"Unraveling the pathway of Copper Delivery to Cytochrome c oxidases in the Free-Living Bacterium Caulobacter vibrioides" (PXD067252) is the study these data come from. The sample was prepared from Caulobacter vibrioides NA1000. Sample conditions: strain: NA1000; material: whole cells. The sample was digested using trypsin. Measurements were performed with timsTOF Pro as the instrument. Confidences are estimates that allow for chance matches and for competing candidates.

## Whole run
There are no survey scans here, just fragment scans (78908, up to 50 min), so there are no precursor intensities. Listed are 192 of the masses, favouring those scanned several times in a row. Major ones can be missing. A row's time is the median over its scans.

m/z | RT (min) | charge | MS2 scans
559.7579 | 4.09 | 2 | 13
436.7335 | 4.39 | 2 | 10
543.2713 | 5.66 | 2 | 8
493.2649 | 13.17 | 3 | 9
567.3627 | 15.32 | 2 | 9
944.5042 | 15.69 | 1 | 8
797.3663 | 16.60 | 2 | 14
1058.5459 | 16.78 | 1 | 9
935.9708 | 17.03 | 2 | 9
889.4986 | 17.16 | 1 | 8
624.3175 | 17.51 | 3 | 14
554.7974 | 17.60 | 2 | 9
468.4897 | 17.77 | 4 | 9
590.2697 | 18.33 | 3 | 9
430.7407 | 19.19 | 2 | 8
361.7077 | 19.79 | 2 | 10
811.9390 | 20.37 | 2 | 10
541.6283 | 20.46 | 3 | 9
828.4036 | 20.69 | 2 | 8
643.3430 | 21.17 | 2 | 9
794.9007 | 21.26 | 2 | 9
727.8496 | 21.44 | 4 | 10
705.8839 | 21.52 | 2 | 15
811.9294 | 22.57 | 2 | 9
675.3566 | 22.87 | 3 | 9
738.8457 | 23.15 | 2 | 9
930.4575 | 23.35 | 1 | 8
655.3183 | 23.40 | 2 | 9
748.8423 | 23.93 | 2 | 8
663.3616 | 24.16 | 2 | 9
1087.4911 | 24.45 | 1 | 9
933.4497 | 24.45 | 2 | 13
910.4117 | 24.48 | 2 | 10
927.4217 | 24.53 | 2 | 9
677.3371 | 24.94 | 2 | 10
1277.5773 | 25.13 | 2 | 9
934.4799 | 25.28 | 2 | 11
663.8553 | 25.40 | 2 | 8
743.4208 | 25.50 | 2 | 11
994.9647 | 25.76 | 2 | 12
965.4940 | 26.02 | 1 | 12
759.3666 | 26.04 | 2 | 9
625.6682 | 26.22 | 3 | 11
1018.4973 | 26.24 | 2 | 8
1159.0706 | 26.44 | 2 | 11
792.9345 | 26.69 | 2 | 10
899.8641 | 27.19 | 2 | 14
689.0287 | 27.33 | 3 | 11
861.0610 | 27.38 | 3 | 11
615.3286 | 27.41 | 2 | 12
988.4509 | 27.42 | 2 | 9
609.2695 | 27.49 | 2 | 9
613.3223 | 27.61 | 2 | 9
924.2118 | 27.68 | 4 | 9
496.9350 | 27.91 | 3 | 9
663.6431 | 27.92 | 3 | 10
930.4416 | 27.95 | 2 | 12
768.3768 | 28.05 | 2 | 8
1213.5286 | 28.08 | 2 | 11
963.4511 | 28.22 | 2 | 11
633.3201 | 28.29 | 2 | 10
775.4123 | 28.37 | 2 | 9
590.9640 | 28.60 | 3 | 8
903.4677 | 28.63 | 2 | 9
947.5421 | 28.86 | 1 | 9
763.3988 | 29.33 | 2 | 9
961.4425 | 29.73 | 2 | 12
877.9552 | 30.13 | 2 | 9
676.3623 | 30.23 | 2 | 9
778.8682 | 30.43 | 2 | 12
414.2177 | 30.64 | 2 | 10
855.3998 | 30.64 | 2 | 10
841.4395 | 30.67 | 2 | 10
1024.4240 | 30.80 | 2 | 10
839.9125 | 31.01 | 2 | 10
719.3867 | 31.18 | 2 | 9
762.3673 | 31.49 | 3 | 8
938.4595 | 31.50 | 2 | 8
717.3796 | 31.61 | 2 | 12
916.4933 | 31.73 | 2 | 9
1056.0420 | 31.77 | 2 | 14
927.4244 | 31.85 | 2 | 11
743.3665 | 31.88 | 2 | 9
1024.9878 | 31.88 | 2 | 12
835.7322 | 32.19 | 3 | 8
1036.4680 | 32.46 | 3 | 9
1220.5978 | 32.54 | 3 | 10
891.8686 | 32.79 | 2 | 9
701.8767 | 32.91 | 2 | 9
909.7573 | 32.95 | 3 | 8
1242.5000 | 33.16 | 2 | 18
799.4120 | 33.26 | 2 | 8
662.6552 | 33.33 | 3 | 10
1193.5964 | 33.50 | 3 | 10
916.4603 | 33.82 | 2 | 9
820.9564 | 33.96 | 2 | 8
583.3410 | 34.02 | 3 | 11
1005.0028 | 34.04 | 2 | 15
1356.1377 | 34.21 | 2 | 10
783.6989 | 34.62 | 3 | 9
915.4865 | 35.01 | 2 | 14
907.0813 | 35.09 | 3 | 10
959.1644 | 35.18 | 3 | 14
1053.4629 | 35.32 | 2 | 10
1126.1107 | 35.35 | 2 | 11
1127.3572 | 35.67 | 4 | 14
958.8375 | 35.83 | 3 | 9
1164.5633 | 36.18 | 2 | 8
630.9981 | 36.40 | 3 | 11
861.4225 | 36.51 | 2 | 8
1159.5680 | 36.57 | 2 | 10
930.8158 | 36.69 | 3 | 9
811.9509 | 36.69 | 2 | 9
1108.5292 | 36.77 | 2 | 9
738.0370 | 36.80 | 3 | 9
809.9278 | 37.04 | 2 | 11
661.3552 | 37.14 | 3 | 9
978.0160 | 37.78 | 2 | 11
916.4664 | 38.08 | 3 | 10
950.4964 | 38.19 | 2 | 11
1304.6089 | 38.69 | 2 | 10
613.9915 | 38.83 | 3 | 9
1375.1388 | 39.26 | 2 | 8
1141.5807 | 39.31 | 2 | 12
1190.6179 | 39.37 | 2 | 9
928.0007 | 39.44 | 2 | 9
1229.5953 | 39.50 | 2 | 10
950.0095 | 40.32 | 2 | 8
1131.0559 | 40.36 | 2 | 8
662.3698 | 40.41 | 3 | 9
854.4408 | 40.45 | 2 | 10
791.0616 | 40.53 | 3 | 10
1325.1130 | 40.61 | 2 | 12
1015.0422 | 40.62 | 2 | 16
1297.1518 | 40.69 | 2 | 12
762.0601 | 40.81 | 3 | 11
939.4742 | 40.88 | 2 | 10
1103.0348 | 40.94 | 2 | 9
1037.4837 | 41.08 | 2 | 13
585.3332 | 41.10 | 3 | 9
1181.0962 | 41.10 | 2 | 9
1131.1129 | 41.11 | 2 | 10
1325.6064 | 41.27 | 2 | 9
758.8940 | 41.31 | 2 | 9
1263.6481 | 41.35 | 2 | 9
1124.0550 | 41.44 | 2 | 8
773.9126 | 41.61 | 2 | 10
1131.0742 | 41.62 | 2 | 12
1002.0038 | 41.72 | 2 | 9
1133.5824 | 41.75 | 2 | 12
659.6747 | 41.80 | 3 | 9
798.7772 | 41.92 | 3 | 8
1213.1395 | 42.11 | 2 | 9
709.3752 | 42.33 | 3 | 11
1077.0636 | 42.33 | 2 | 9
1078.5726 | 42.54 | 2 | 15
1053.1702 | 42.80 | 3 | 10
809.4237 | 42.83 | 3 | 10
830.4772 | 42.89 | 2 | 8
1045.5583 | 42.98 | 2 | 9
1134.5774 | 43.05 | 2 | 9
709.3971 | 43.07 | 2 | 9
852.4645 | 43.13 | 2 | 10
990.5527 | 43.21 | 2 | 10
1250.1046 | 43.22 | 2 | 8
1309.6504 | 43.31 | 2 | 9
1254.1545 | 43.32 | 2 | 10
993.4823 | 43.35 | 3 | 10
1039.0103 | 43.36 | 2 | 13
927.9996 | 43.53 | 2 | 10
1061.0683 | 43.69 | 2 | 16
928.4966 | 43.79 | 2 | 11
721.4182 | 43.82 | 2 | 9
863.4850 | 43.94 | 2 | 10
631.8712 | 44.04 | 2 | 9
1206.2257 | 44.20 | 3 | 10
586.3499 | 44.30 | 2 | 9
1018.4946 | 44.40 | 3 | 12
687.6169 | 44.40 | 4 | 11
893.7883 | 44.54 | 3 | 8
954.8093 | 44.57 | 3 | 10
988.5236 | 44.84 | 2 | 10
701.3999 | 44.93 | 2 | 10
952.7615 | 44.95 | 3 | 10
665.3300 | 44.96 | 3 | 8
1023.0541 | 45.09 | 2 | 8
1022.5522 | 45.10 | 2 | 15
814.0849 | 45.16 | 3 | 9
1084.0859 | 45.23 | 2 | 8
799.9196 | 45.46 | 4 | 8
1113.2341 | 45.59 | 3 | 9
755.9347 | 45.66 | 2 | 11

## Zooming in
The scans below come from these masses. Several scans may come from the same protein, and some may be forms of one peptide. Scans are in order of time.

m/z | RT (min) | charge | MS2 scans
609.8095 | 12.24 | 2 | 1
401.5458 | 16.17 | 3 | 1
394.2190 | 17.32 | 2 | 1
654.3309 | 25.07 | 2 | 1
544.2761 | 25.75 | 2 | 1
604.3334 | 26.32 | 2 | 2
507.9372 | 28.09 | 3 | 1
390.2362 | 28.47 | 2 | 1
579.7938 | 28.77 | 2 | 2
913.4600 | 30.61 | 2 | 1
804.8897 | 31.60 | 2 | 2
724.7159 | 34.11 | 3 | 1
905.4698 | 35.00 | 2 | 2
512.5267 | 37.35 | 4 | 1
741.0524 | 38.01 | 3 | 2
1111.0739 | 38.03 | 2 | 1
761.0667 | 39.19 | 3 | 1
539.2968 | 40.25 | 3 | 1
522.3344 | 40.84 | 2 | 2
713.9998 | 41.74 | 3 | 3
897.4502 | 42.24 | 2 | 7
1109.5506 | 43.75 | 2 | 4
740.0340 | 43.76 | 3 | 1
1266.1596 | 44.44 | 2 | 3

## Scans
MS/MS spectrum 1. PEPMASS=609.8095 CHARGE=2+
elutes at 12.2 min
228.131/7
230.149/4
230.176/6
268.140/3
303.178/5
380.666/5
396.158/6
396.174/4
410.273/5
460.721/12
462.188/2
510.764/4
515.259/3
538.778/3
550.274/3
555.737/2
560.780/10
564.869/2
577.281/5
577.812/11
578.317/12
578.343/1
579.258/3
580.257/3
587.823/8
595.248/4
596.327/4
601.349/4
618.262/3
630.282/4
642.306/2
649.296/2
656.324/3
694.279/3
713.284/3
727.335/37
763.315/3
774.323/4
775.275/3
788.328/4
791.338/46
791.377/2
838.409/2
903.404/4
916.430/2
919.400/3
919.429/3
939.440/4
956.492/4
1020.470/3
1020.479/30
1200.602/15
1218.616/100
Proposed sequence: VVTKPDM[+15.9949]EQR (near certain, 99%)
Fragment assignments: 1218.62 [precursor], 791.34 [y6], 727.34 [y6-64], 1020.48 [y8], 578.32 [precursor-64^2 iso1], 577.81 [precursor-64^2], 410.27 [b4-18], 303.18 [y2], 630.28 [y5-64], 396.17 [y6^2], 579.26 [y4], 515.26 [y4-64], 694.28 [y5], 919.43 [y7]

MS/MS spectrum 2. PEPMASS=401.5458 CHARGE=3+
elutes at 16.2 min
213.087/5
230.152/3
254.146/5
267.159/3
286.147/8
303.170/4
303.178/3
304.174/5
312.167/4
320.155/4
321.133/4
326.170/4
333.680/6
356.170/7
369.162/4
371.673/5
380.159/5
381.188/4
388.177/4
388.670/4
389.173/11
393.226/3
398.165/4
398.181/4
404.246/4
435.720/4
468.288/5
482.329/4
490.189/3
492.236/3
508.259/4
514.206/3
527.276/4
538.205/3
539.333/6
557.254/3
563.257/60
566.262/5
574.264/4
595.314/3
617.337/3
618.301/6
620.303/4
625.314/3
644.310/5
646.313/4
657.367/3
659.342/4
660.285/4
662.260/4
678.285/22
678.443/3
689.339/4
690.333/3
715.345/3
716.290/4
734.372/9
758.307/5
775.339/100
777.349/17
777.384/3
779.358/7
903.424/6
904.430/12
Against scan 1, the neutral mass is about 15.99 Da lighter. Shared peaks include that scan's y2. Shifted by that mass, divided by the ion's charge: scan 1's y4 to 563.26, y5 to 678.29, y6 to 775.34, y6^2 to 388.18, y7 to 903.42.
Proposed sequence: VVTKPDMEQR (near certain, 99%)
Fragment assignments: 775.34 [y6], 563.26 [y4], 678.29 [y5], 286.15 [y2-17], 903.42 [y7], 758.31 [y6-17], 213.09 [PD internal], 388.18 [y6^2], 660.29 [y5-18], 303.18 [y2], 230.15 [TK internal]

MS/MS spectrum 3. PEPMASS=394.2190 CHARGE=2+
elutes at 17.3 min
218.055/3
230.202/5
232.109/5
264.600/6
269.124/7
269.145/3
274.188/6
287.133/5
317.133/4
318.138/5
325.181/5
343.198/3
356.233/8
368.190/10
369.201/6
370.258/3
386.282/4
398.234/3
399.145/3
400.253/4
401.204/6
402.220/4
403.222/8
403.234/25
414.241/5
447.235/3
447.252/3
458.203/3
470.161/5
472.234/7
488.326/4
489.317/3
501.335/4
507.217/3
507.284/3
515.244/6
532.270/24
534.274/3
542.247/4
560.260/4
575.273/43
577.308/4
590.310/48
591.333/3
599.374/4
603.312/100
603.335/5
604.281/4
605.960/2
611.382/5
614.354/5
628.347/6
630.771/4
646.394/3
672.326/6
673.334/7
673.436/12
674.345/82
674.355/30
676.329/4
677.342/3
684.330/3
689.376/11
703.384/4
Proposed sequence: LAAEVER (likely, 70%)
Fragment assignments: 603.31 [y5], 674.35 [y6], 403.23 [y3], 532.27 [y4], 515.24 [y4-17], 287.13 [y2-17]

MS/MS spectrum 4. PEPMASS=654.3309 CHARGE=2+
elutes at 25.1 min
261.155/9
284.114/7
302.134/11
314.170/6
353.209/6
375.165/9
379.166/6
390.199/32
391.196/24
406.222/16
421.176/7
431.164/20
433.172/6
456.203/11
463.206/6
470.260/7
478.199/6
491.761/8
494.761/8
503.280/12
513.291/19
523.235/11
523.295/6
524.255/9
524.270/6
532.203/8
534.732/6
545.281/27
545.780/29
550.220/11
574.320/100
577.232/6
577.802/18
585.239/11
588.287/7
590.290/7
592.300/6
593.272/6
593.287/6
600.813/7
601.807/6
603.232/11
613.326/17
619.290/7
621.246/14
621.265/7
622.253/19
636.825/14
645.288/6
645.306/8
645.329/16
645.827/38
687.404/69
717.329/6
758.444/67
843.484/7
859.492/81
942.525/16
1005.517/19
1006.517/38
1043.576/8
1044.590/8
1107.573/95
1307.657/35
Proposed sequence: AETM[+15.9949]TAIAIEGGK (near certain, 99%)
Fragment assignments: 574.32 [y6], 1107.57 [y11], 859.49 [y9], 687.40 [y7], 758.44 [y8], 1006.52 [y10], 645.83 [precursor-17^2], 1307.66 [precursor], 390.20 [y4], 545.78 [y11-17^2], 545.28 [y11-18^2], 431.16 [b4-18], 645.33 [precursor-18^2], 942.53 [y10-64], 621.25 [b6], 503.28 [y5], 550.22 [b5], 603.23 [b6-18], 302.13 [b3], 261.16 [y3], 1043.58 [y11-64], 532.20 [b5-18], 494.76 [y10-18^2], 421.18 [TM[+15.9949]TA internal], 314.17 [AIE internal]

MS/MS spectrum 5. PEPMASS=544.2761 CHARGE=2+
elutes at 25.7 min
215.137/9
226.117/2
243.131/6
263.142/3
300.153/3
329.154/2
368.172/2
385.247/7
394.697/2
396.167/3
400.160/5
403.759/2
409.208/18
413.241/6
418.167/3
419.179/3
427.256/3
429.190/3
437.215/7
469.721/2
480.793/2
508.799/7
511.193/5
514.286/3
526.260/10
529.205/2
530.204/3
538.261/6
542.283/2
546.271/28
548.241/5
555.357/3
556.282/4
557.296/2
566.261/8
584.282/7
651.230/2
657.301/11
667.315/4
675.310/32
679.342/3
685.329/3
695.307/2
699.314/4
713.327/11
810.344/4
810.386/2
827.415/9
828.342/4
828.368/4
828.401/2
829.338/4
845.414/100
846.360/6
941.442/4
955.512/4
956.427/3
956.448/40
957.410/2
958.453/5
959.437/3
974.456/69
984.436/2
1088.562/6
Proposed sequence: IEGLEHFDK (near certain, 99%)
Fragment assignments: 845.41 [y7], 974.46 [y8], 956.45 [y8-18], 675.31 [y5], 546.27 [y4], 409.21 [y3], 657.30 [y5-18], 215.14 [a2], 827.42 [y7-18], 437.22 [GLEH internal], 385.25 [a4], 243.13 [b2], 413.24 [b4], 400.16 [HFD internal], 941.44 [b8], 300.15 [b3], 514.29 [a5], 679.34 [b6], 542.28 [b5], 329.15 [y5-18^2], 529.21 [EHFD internal], 394.70 [y6^2], 828.40 [y7-17]

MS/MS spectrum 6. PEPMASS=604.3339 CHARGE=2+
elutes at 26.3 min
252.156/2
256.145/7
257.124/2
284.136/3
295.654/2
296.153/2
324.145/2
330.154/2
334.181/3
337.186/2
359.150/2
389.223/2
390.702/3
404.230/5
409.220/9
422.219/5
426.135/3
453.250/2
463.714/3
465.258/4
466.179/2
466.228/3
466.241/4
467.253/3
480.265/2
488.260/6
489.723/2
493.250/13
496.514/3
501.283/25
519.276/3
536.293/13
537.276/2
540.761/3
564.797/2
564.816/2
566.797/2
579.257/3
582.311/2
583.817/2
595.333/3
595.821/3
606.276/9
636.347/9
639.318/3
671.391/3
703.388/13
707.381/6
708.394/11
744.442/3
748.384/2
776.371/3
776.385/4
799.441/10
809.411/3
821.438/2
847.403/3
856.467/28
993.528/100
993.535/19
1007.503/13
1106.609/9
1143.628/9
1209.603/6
Proposed sequence: TLHGGAVAPWAK (near certain, 99%)
Fragment assignments: 993.53 [y10], 856.47 [y9], 501.28 [y4], 799.44 [y8], 1106.61 [y11], 636.35 [b7], 409.22 [b4], 707.38 [b8], 404.23 [y3], 466.24 [b5], 671.39 [y6], 595.33 [precursor-18^2], 595.82 [precursor-17^2], 537.28 [b6]

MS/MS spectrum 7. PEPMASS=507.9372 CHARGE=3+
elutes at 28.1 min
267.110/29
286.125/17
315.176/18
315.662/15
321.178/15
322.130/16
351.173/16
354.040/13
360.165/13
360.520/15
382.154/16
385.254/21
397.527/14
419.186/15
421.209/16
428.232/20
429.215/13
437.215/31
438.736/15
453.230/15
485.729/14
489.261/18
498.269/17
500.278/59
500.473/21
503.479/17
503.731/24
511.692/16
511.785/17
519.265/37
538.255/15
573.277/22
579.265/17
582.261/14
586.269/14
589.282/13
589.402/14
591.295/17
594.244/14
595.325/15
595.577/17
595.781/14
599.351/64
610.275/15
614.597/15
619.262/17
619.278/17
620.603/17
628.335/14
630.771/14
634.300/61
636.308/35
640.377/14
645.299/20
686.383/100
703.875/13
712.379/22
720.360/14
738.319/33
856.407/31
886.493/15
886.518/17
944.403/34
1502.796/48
Proposed sequence: EHNLKDVSVDIPR (very likely, 90%)
Fragment assignments: 686.38 [y6], 599.35 [y5], 500.28 [y4], 267.11 [b2], 385.25 [y3], 453.23 [b8-18^2]

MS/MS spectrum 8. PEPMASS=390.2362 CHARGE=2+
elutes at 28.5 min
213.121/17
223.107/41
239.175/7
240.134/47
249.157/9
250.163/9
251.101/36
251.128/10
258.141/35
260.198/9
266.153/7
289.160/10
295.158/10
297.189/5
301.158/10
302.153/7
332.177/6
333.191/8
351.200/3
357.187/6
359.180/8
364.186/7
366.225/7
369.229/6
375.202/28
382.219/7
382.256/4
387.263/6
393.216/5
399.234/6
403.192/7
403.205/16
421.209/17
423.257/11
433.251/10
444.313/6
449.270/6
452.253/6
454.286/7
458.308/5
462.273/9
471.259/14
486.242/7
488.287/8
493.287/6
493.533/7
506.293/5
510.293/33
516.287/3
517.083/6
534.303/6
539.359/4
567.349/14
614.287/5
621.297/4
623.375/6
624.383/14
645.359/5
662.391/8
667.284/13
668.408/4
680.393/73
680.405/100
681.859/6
Proposed sequence: VGLSYIK (near certain, 98%)
Fragment assignments: 680.39 [y6], 510.29 [y4], 423.26 [y3], 260.20 [y2], 662.39 [y6-18], 623.38 [y5]

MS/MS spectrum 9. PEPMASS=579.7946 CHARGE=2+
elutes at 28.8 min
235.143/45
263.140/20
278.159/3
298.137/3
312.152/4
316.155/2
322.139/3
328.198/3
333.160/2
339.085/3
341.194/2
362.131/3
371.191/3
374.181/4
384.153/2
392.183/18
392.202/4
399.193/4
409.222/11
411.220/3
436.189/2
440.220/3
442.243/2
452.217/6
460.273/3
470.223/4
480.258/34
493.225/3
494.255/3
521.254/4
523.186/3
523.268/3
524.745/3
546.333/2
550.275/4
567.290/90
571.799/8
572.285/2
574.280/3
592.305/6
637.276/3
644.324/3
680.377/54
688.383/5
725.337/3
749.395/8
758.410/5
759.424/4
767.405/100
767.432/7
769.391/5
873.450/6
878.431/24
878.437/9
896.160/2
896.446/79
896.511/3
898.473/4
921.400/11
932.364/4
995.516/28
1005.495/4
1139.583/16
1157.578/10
Proposed sequence: YVESLSAYAR (near certain, 99%)
Fragment assignments: 767.41 [y7], 567.29 [y5], 896.45 [y8], 680.38 [y6], 235.14 [a2], 480.26 [y4], 995.52 [y9], 263.14 [b2], 392.18 [b3], 409.22 [y3], 878.44 [y8-18], 749.40 [y7-18], 592.31 [b5], 574.28 [b5-18], 440.22 [y8-17^2], 322.14 [SAY internal]

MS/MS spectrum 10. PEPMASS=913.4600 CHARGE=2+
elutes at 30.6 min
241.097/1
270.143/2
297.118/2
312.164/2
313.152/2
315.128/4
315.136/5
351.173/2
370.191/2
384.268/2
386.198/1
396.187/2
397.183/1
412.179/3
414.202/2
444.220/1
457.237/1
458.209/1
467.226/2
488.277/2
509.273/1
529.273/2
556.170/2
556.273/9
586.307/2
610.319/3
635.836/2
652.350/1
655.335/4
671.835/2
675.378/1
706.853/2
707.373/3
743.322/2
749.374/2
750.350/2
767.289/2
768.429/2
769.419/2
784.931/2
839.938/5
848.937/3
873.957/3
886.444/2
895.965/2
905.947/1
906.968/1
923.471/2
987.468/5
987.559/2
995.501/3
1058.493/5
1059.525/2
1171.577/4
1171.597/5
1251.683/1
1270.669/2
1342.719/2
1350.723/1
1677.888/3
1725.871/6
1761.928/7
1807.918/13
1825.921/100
Proposed sequence: EQGVAAVIATHNM[+15.9949]ELAR (near certain, 99%)
Fragment assignments: 1825.92 [precursor], 556.27 [b6], 1058.49 [y9], 1171.60 [y10], 987.47 [y8], 839.94 [y16-18^2], 315.13 [b3], 655.34 [b7], 848.94 [y16^2], 396.19 [b4-18], 297.12 [b3-18], 586.31 [y10^2], 414.20 [b4], 768.43 [b8], 923.47 [b10-17], 635.84 [y11^2], 749.37 [y6], 467.23 [b5-18], 488.28 [y4], 1270.67 [y11]

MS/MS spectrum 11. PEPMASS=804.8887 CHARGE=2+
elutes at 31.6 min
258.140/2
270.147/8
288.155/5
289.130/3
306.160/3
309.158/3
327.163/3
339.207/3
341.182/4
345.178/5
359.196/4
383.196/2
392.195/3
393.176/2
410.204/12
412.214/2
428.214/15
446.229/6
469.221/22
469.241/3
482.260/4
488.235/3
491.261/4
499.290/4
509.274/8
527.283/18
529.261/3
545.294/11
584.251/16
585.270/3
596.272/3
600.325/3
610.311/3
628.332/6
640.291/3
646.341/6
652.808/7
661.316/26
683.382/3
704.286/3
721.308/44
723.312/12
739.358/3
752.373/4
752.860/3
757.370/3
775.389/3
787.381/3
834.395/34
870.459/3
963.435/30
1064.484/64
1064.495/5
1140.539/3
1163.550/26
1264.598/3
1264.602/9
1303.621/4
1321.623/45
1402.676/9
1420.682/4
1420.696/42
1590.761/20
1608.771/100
Proposed sequence: STVGTVTEIHDYMR (near certain, 99%)
Fragment assignments: 1608.77 [precursor], 1064.48 [y8], 1321.62 [y11], 721.31 [y5], 834.40 [y6], 963.44 [y7], 1163.55 [y9], 661.32 [y11^2], 469.22 [y3], 527.28 [b6-18], 584.25 [y4], 428.21 [b5-18], 545.29 [b6], 1402.68 [y12-18], 270.15 [b3-18], 652.81 [y11-17^2], 446.23 [b5], 628.33 [b7-18], 646.34 [b7], 288.16 [b3], 345.18 [b4], 752.37 [y13-18^2], 1420.68 [y12], 1303.62 [b12], 359.20 [TVGT internal], 870.46 [b9-18], 327.16 [b4-18], 757.37 [b8-18], 704.29 [y5-17], 775.39 [b8], 289.13 [y2-17], 306.16 [y2], 1264.60 [y10], 752.86 [y13-17^2]

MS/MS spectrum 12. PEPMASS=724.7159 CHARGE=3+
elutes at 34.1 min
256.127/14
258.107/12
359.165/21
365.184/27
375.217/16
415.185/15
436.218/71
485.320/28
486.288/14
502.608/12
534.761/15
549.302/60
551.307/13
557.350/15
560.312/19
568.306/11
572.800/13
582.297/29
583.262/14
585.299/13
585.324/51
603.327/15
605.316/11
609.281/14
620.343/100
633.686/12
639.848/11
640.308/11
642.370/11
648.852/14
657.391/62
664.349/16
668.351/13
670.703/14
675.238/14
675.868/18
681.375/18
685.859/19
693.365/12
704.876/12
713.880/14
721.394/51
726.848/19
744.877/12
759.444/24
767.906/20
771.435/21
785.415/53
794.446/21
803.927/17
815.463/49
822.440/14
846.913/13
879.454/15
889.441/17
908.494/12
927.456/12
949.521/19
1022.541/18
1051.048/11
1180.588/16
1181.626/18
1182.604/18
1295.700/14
Proposed sequence: AGETLLVHGGTSGIGTTAIAM[+15.9949]AK (near certain, 99%)
Fragment assignments: 620.34 [y6], 436.22 [y4], 657.39 [y7-64], 549.30 [y5], 785.42 [y17-18^2], 721.39 [y7], 585.32 [b6], 815.46 [y9-64], 365.18 [y3], 767.91 [b17-18^2], 949.52 [y20-17^2], 1022.54 [y21^2], 1180.59 [b13], 603.33 [y6-17], 879.45 [y9], 822.44 [y8], 258.11 [b3], 744.88 [y16^2], 1051.05 [y22^2]

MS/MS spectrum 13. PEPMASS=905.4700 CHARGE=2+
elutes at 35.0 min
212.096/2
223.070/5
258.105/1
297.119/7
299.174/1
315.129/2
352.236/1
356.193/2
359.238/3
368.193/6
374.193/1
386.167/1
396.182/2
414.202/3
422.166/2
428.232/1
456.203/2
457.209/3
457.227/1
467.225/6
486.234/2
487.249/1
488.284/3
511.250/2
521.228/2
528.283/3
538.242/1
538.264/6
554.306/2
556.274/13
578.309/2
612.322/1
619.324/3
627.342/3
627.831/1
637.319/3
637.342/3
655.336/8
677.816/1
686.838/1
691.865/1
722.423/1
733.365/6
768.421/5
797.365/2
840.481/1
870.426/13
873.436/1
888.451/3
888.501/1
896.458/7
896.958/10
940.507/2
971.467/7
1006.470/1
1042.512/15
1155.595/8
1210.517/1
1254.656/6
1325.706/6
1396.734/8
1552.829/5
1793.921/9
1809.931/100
Against scan 10, this peptide measures about 15.98 Da lighter. The peaks in common include that scan's b3, b4, b6, b7, b8 and y4. Shifted by that mass, divided by the ion's charge: scan 10's y8 to 971.47, y9 to 1042.51, y10 to 1155.60, y10^2 to 578.31, y11^2 to 627.83.
Proposed sequence: EQGVAAVIATHNMELAR (near certain, 99%)
Fragment assignments: 1809.93 [precursor], 1042.51 [y9], 556.27 [b6], 870.43 [y7], 896.96 [precursor-17^2], 655.34 [b7], 1155.60 [y10], 1396.73 [y13], 297.12 [b3-18], 971.47 [y8], 896.46 [precursor-18^2], 467.23 [b5-18], 733.37 [y6], 1254.66 [y11], 538.26 [b6-18], 1325.71 [y12], 1552.83 [y15], 768.42 [b8], 627.34 [a7], 619.32 [y5], 359.24 [y3], 414.20 [b4], 488.28 [y4], 637.32 [b7-18], 486.23 [y8^2], 315.13 [b3], 396.18 [b4-18], 940.51 [b10], 356.19 [QGVA internal], 578.31 [y10^2], 258.11 [b2], 627.83 [y11^2]

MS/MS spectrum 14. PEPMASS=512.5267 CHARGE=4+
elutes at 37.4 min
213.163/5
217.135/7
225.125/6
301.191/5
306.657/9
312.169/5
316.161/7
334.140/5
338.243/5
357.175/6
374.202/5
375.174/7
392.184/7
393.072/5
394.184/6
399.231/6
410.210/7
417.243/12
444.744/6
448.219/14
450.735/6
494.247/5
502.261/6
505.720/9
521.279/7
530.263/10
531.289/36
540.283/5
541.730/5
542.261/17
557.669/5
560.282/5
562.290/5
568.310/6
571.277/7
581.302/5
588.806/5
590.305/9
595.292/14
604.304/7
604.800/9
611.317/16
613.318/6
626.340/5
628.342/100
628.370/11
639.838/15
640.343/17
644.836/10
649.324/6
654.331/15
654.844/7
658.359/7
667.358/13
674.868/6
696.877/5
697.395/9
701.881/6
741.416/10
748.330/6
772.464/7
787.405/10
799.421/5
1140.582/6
Proposed sequence: KYEVEKPFEGVLPNLER (very likely, 90%)
Fragment assignments: 628.34 [y5], 531.29 [y4], 640.34 [y16^3], 611.32 [y5-17], 595.29 [b10-18^2], 417.24 [y3], 530.26 [PFEGV internal], 741.42 [y6], 644.84 [b11-18^2], 604.80 [b10^2 iso1], 604.30 [b10^2], 392.18 [YEV internal], 316.16 [b5-18^2], 649.32 [b5], 502.26 [b4-18], 357.18 [NLE internal], 399.23 [y3-18], 334.14 [FEG internal]

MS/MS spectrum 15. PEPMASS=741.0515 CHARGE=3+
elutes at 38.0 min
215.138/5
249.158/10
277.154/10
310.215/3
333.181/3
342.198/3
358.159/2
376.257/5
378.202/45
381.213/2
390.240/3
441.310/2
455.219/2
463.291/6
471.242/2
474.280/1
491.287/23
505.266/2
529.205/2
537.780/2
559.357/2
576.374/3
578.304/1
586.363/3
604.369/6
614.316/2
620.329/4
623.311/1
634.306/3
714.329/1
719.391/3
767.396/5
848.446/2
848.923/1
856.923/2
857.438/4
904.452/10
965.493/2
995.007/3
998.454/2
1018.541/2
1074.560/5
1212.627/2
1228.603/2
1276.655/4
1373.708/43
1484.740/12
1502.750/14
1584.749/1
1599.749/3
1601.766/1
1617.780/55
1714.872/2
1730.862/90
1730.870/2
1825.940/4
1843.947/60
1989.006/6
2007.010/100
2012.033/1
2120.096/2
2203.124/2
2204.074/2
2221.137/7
Proposed sequence: TLYILDEPTTGLHFEDTKK (near certain, 99%)
Fragment assignments: 2007.01 [y17], 1730.86 [b15], 1843.95 [y16], 1617.78 [y14], 378.20 [b3], 1373.71 [y12], 491.29 [b4], 1502.75 [y13], 1484.74 [y13-18], 249.16 [LY-28 internal], 904.45 [y7], 277.15 [LY internal], 2221.14 [precursor], 1989.01 [y17-18], 463.29 [a4], 604.37 [b5], 767.40 [y6], 215.14 [b2], 1074.56 [y9], 376.26 [y3], 1825.94 [y16-18], 620.33 [y5], 1276.66 [y11], 719.39 [b6], 586.36 [b5-18], 390.24 [LYI internal], 995.01 [y17-18^2], 576.37 [a5], 471.24 [ILDE internal], 358.16 [LDE internal], 848.45 [b7], 505.27 [YILD internal], 2120.10 [y18], 856.92 [b15-18^2], 537.78 [y9^2], 529.21 [HFED internal]

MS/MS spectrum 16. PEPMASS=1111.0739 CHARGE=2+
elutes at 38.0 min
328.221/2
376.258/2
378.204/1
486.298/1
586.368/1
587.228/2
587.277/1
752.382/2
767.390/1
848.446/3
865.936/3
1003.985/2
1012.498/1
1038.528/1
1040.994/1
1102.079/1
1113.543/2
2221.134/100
Same neutral mass as scan 15, in a different charge state and at about the same time. Recurring here: scan 15's b3, b7 and y3.
Proposed sequence: TLYILDEPTTGLHFEDTKK (very likely, 90%)
Fragment assignments: 848.45 [b7], 865.94 [b15^2], 376.26 [y3], 586.37 [b5-18], 378.20 [b3], 1102.08 [precursor-18^2]

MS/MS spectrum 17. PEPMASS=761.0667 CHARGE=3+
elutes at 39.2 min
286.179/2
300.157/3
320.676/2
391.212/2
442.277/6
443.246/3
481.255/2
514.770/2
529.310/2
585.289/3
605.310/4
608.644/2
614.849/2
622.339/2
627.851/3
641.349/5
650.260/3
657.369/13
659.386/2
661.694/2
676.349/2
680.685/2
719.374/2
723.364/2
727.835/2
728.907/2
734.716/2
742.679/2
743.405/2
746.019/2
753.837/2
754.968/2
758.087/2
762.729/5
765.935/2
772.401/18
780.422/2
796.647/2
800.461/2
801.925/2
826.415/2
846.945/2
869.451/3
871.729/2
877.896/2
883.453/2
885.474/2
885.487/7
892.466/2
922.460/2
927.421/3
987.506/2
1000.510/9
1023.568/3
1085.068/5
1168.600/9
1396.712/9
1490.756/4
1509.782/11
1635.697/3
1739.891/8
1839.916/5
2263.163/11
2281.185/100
Proposed sequence: IEGLEHFDKVIDIDQSPIGR (near certain, 99%)
Fragment assignments: 2281.19 [precursor], 772.40 [y7], 657.37 [y6], 1509.78 [b13], 1168.60 [b10], 1000.51 [y9], 1396.71 [b12], 1739.89 [y15], 442.28 [y4], 1839.92 [b16], 641.35 [b11^2], 300.16 [b3], 443.25 [y8^2], 885.47 [y8], 320.68 [y6-17^2], 801.93 [y14^2], 826.42 [b7], 529.31 [y5]

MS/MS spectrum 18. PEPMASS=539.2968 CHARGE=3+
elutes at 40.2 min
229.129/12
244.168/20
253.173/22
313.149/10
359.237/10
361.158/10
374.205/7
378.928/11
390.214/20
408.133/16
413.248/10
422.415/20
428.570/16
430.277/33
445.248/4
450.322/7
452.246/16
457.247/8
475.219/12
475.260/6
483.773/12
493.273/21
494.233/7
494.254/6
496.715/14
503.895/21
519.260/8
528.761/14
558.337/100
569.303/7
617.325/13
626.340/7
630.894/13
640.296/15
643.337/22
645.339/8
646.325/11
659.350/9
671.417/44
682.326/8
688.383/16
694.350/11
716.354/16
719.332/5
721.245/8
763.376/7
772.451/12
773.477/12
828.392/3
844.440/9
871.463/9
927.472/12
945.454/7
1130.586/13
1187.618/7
Proposed sequence: GPSPLYTQTLQALAR (very likely, 90%)
Fragment assignments: 558.34 [y5], 671.42 [y6], 430.28 [y4], 452.25 [b5], 716.35 [b7], 927.47 [b9-18], 229.13 [y2-17], 772.45 [y7], 359.24 [y3], 413.25 [y4-17], 374.21 [PLY internal], 945.45 [b9]

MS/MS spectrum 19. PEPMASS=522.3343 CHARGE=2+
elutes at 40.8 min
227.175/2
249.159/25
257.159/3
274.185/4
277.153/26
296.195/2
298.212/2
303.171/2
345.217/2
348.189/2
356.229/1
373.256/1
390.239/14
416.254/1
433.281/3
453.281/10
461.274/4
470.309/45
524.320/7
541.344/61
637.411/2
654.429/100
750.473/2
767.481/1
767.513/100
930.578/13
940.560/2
Proposed sequence: LYLLAPVVR (near certain, 99%)
Fragment assignments: 654.43 [y6], 767.51 [y7], 541.34 [y5], 470.31 [y4], 277.15 [b2], 249.16 [a2], 390.24 [b3], 930.58 [y8], 453.28 [y4-17], 524.32 [y5-17], 461.27 [YLLA internal], 274.19 [y2], 257.16 [y2-17], 298.21 [LLA internal], 227.18 [LL internal], 296.20 [PVV internal], 356.23 [y3-17], 373.26 [y3]

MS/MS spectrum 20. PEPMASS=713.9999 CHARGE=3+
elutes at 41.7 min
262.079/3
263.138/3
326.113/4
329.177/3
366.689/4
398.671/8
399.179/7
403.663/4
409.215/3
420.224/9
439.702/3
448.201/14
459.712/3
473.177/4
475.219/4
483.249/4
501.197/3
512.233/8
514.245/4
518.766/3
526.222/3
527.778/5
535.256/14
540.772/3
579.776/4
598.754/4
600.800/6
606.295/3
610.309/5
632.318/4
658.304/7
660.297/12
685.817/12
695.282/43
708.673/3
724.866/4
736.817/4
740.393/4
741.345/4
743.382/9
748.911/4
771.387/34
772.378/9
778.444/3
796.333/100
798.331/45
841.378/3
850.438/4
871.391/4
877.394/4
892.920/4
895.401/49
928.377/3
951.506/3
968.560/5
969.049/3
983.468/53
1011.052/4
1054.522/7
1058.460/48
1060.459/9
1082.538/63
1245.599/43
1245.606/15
Proposed sequence: IEMHFLPDVYVTC[+57.0215]DIC[+57.0215]K (near certain, 99%)
Fragment assignments: 796.33 [y6], 1082.54 [b9], 983.47 [b8], 895.40 [y7], 1058.46 [y8], 1245.60 [b10], 695.28 [y5], 771.39 [b6], 448.20 [y7^2], 535.26 [y4], 420.22 [y3], 398.67 [y6^2], 658.30 [b5], 475.22 [PDVY internal], 850.44 [b7-18], 877.39 [y7-18], 263.14 [VY internal]

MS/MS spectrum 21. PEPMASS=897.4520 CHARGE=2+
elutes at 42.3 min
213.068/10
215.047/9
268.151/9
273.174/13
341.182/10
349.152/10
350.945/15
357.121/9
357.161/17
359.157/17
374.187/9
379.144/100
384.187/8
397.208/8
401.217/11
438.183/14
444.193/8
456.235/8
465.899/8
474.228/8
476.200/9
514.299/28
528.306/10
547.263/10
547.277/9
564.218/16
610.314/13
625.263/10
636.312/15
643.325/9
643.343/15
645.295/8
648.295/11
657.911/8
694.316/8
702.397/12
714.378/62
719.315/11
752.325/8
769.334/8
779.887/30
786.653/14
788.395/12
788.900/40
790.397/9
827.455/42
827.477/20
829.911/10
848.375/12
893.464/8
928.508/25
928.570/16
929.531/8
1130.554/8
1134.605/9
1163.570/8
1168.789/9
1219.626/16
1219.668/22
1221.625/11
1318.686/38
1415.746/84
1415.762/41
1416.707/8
Proposed sequence: FAC[+57.0215]PVSGFTIAEIEPR (near certain, 99%)
Fragment assignments: 379.14 [b3], 1415.75 [y13], 714.38 [y6], 827.46 [y7], 1318.69 [y12], 779.89 [y14-17^2], 514.30 [y4], 928.51 [y8], 357.16 [C[+57.0215]PV internal], 1219.63 [y11], 643.34 [y5], 610.31 [y11^2], 788.40 [y14^2], 848.38 [b8-18], 719.32 [b7], 401.22 [y3], 341.18 [PVSG internal], 476.20 [b4], 384.19 [y3-17], 444.19 [C[+57.0215]PVS internal]

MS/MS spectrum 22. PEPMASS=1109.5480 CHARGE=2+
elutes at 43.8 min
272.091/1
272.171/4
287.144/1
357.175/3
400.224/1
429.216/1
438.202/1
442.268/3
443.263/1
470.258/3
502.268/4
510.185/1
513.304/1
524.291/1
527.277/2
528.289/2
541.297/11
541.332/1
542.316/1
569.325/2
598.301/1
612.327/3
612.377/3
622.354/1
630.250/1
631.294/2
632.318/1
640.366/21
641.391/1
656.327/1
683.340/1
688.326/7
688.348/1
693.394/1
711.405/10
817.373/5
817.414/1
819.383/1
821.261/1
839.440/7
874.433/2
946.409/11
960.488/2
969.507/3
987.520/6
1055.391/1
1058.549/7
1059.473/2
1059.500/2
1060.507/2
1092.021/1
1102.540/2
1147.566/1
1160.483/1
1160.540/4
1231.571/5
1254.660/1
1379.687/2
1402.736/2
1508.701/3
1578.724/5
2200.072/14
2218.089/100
Proposed sequence: LADGLAVAEFATLEEGETEPR (near certain, 99%)
Fragment assignments: 2218.09 [precursor], 640.37 [b7], 946.41 [y8], 541.30 [b6], 711.41 [b8], 1058.55 [b11], 688.33 [y6], 987.52 [b10], 817.37 [y7], 1578.72 [y14], 1231.57 [y11], 1160.54 [y10], 272.17 [y2], 502.27 [y4], 470.26 [b5], 969.51 [b10-18], 357.18 [b4], 442.27 [a5], 1060.51 [y9 iso1], 1059.50 [y9], 631.29 [y5], 1254.66 [b13-18], 513.30 [a6], 693.39 [b8-18], 622.35 [b7-18]

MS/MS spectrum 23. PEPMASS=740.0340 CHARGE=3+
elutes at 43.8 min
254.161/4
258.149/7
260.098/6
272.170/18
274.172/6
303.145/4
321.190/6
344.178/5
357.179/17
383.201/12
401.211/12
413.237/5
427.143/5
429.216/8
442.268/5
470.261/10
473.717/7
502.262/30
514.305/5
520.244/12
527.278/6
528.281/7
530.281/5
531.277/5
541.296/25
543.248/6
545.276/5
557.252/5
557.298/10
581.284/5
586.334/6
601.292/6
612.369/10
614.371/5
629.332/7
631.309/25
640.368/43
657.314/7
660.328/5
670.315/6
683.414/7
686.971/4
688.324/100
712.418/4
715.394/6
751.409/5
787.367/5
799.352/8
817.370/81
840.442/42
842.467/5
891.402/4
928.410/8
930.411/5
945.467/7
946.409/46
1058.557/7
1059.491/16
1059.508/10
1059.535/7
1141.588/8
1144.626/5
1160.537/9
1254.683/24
Same neutral mass as scan 22, in a different charge state and at about the same time. Shared peaks include that scan's y2, y4, y5, y6, y7, y8, y9 and y10.
Proposed sequence: LADGLAVAEFATLEEGETEPR (near certain, 99%)
Fragment assignments: 688.32 [y6], 817.37 [y7], 946.41 [y8], 640.37 [b7], 840.44 [b9], 502.26 [y4], 631.31 [y5], 541.30 [b6], 1254.68 [b13-18], 272.17 [y2], 357.18 [b4], 1059.49 [y9], 401.21 [y3], 383.20 [y3-18], 470.26 [b5], 612.37 [a7], 1160.54 [y10], 799.35 [y7-18], 928.41 [y8-18], 1141.59 [b12-18], 473.72 [y8^2], 1058.56 [b11], 670.32 [y6-18], 442.27 [a5], 344.18 [TLE internal], 254.16 [y2-18]

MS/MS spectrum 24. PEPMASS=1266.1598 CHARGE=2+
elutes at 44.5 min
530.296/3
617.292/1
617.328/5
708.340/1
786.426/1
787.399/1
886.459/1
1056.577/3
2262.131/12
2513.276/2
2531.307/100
Proposed sequence: VGIPYSPATGLPIESQTISQMVDK (toss-up, 60%)
Fragment assignments: 2531.31 [precursor], 2262.13 [y21], 617.33 [b6], 1056.58 [b11], 530.30 [b5], 886.46 [b9]

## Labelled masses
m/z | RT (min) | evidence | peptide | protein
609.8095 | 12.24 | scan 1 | VVTKPDM[+15.9949]EQR | uvrA
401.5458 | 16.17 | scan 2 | VVTKPDMEQR | uvrA
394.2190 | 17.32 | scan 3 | LAAEVER (uncertain) | NAD(P)H quinone oxidoreductase, PIG3 family (A0A0H3CBI0), if the peptide is right
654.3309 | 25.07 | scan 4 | AETM[+15.9949]TAIAIEGGK | NAD(P)H quinone oxidoreductase, PIG3 family (A0A0H3CBI0)
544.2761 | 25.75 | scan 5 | IEGLEHFDK | uvrA
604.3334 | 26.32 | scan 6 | TLHGGAVAPWAK | uvrA
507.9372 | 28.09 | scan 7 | EHNLKDVSVDIPR | uvrA
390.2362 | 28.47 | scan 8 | VGLSYIK | uvrA
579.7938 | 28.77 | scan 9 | YVESLSAYAR | uvrA
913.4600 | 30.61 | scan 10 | EQGVAAVIATHNM[+15.9949]ELAR | lolD2
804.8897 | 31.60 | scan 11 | STVGTVTEIHDYMR | uvrA
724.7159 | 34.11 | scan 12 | AGETLLVHGGTSGIGTTAIAM[+15.9949]AK | NAD(P)H quinone oxidoreductase, PIG3 family (A0A0H3CBI0)
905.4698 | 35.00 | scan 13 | EQGVAAVIATHNMELAR | lolD2
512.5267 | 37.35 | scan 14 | KYEVEKPFEGVLPNLER | uvrA
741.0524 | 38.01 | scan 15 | TLYILDEPTTGLHFEDTKK | uvrA
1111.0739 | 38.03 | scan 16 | TLYILDEPTTGLHFEDTKK | uvrA
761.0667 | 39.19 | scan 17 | IEGLEHFDKVIDIDQSPIGR | uvrA
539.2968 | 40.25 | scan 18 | GPSPLYTQTLQALAR | uvrA
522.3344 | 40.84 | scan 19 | LYLLAPVVR | uvrA
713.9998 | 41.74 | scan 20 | IEMHFLPDVYVTC[+57.0215]DIC[+57.0215]K | uvrA
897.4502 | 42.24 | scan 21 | FAC[+57.0215]PVSGFTIAEIEPR | uvrA
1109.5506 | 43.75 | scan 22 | LADGLAVAEFATLEEGETEPR | uvrA
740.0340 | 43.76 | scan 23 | LADGLAVAEFATLEEGETEPR | uvrA
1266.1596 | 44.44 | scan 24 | VGIPYSPATGLPIESQTISQMVDK (uncertain) | uvrA, if the peptide is right

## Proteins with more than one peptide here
- Scans 1, 2, 5, 6, 7, 8, 9, 11, 14, 15, 16, 17, 18, 19, 20, 21, 22 and 23: 15 peptides of UvrABC system protein A (uvrA, A0A0H3CB72). These scans cover residues 15-27, 57-66, 100-113, 152-160, 211-220, 231-251, 259-274, 309-335, 375-391, 685-704, 760-776, 825-831 and 861-879 of its 968 residues. Scan 24 may belong here too.
- Scans 4 and 12: 2 peptides of NAD(P)H quinone oxidoreductase, PIG3 family (CCNA_03402, A0A0H3CBI0). These scans cover residues 2-14 and 141-163 of its 324 residues. Scan 3 may belong here too.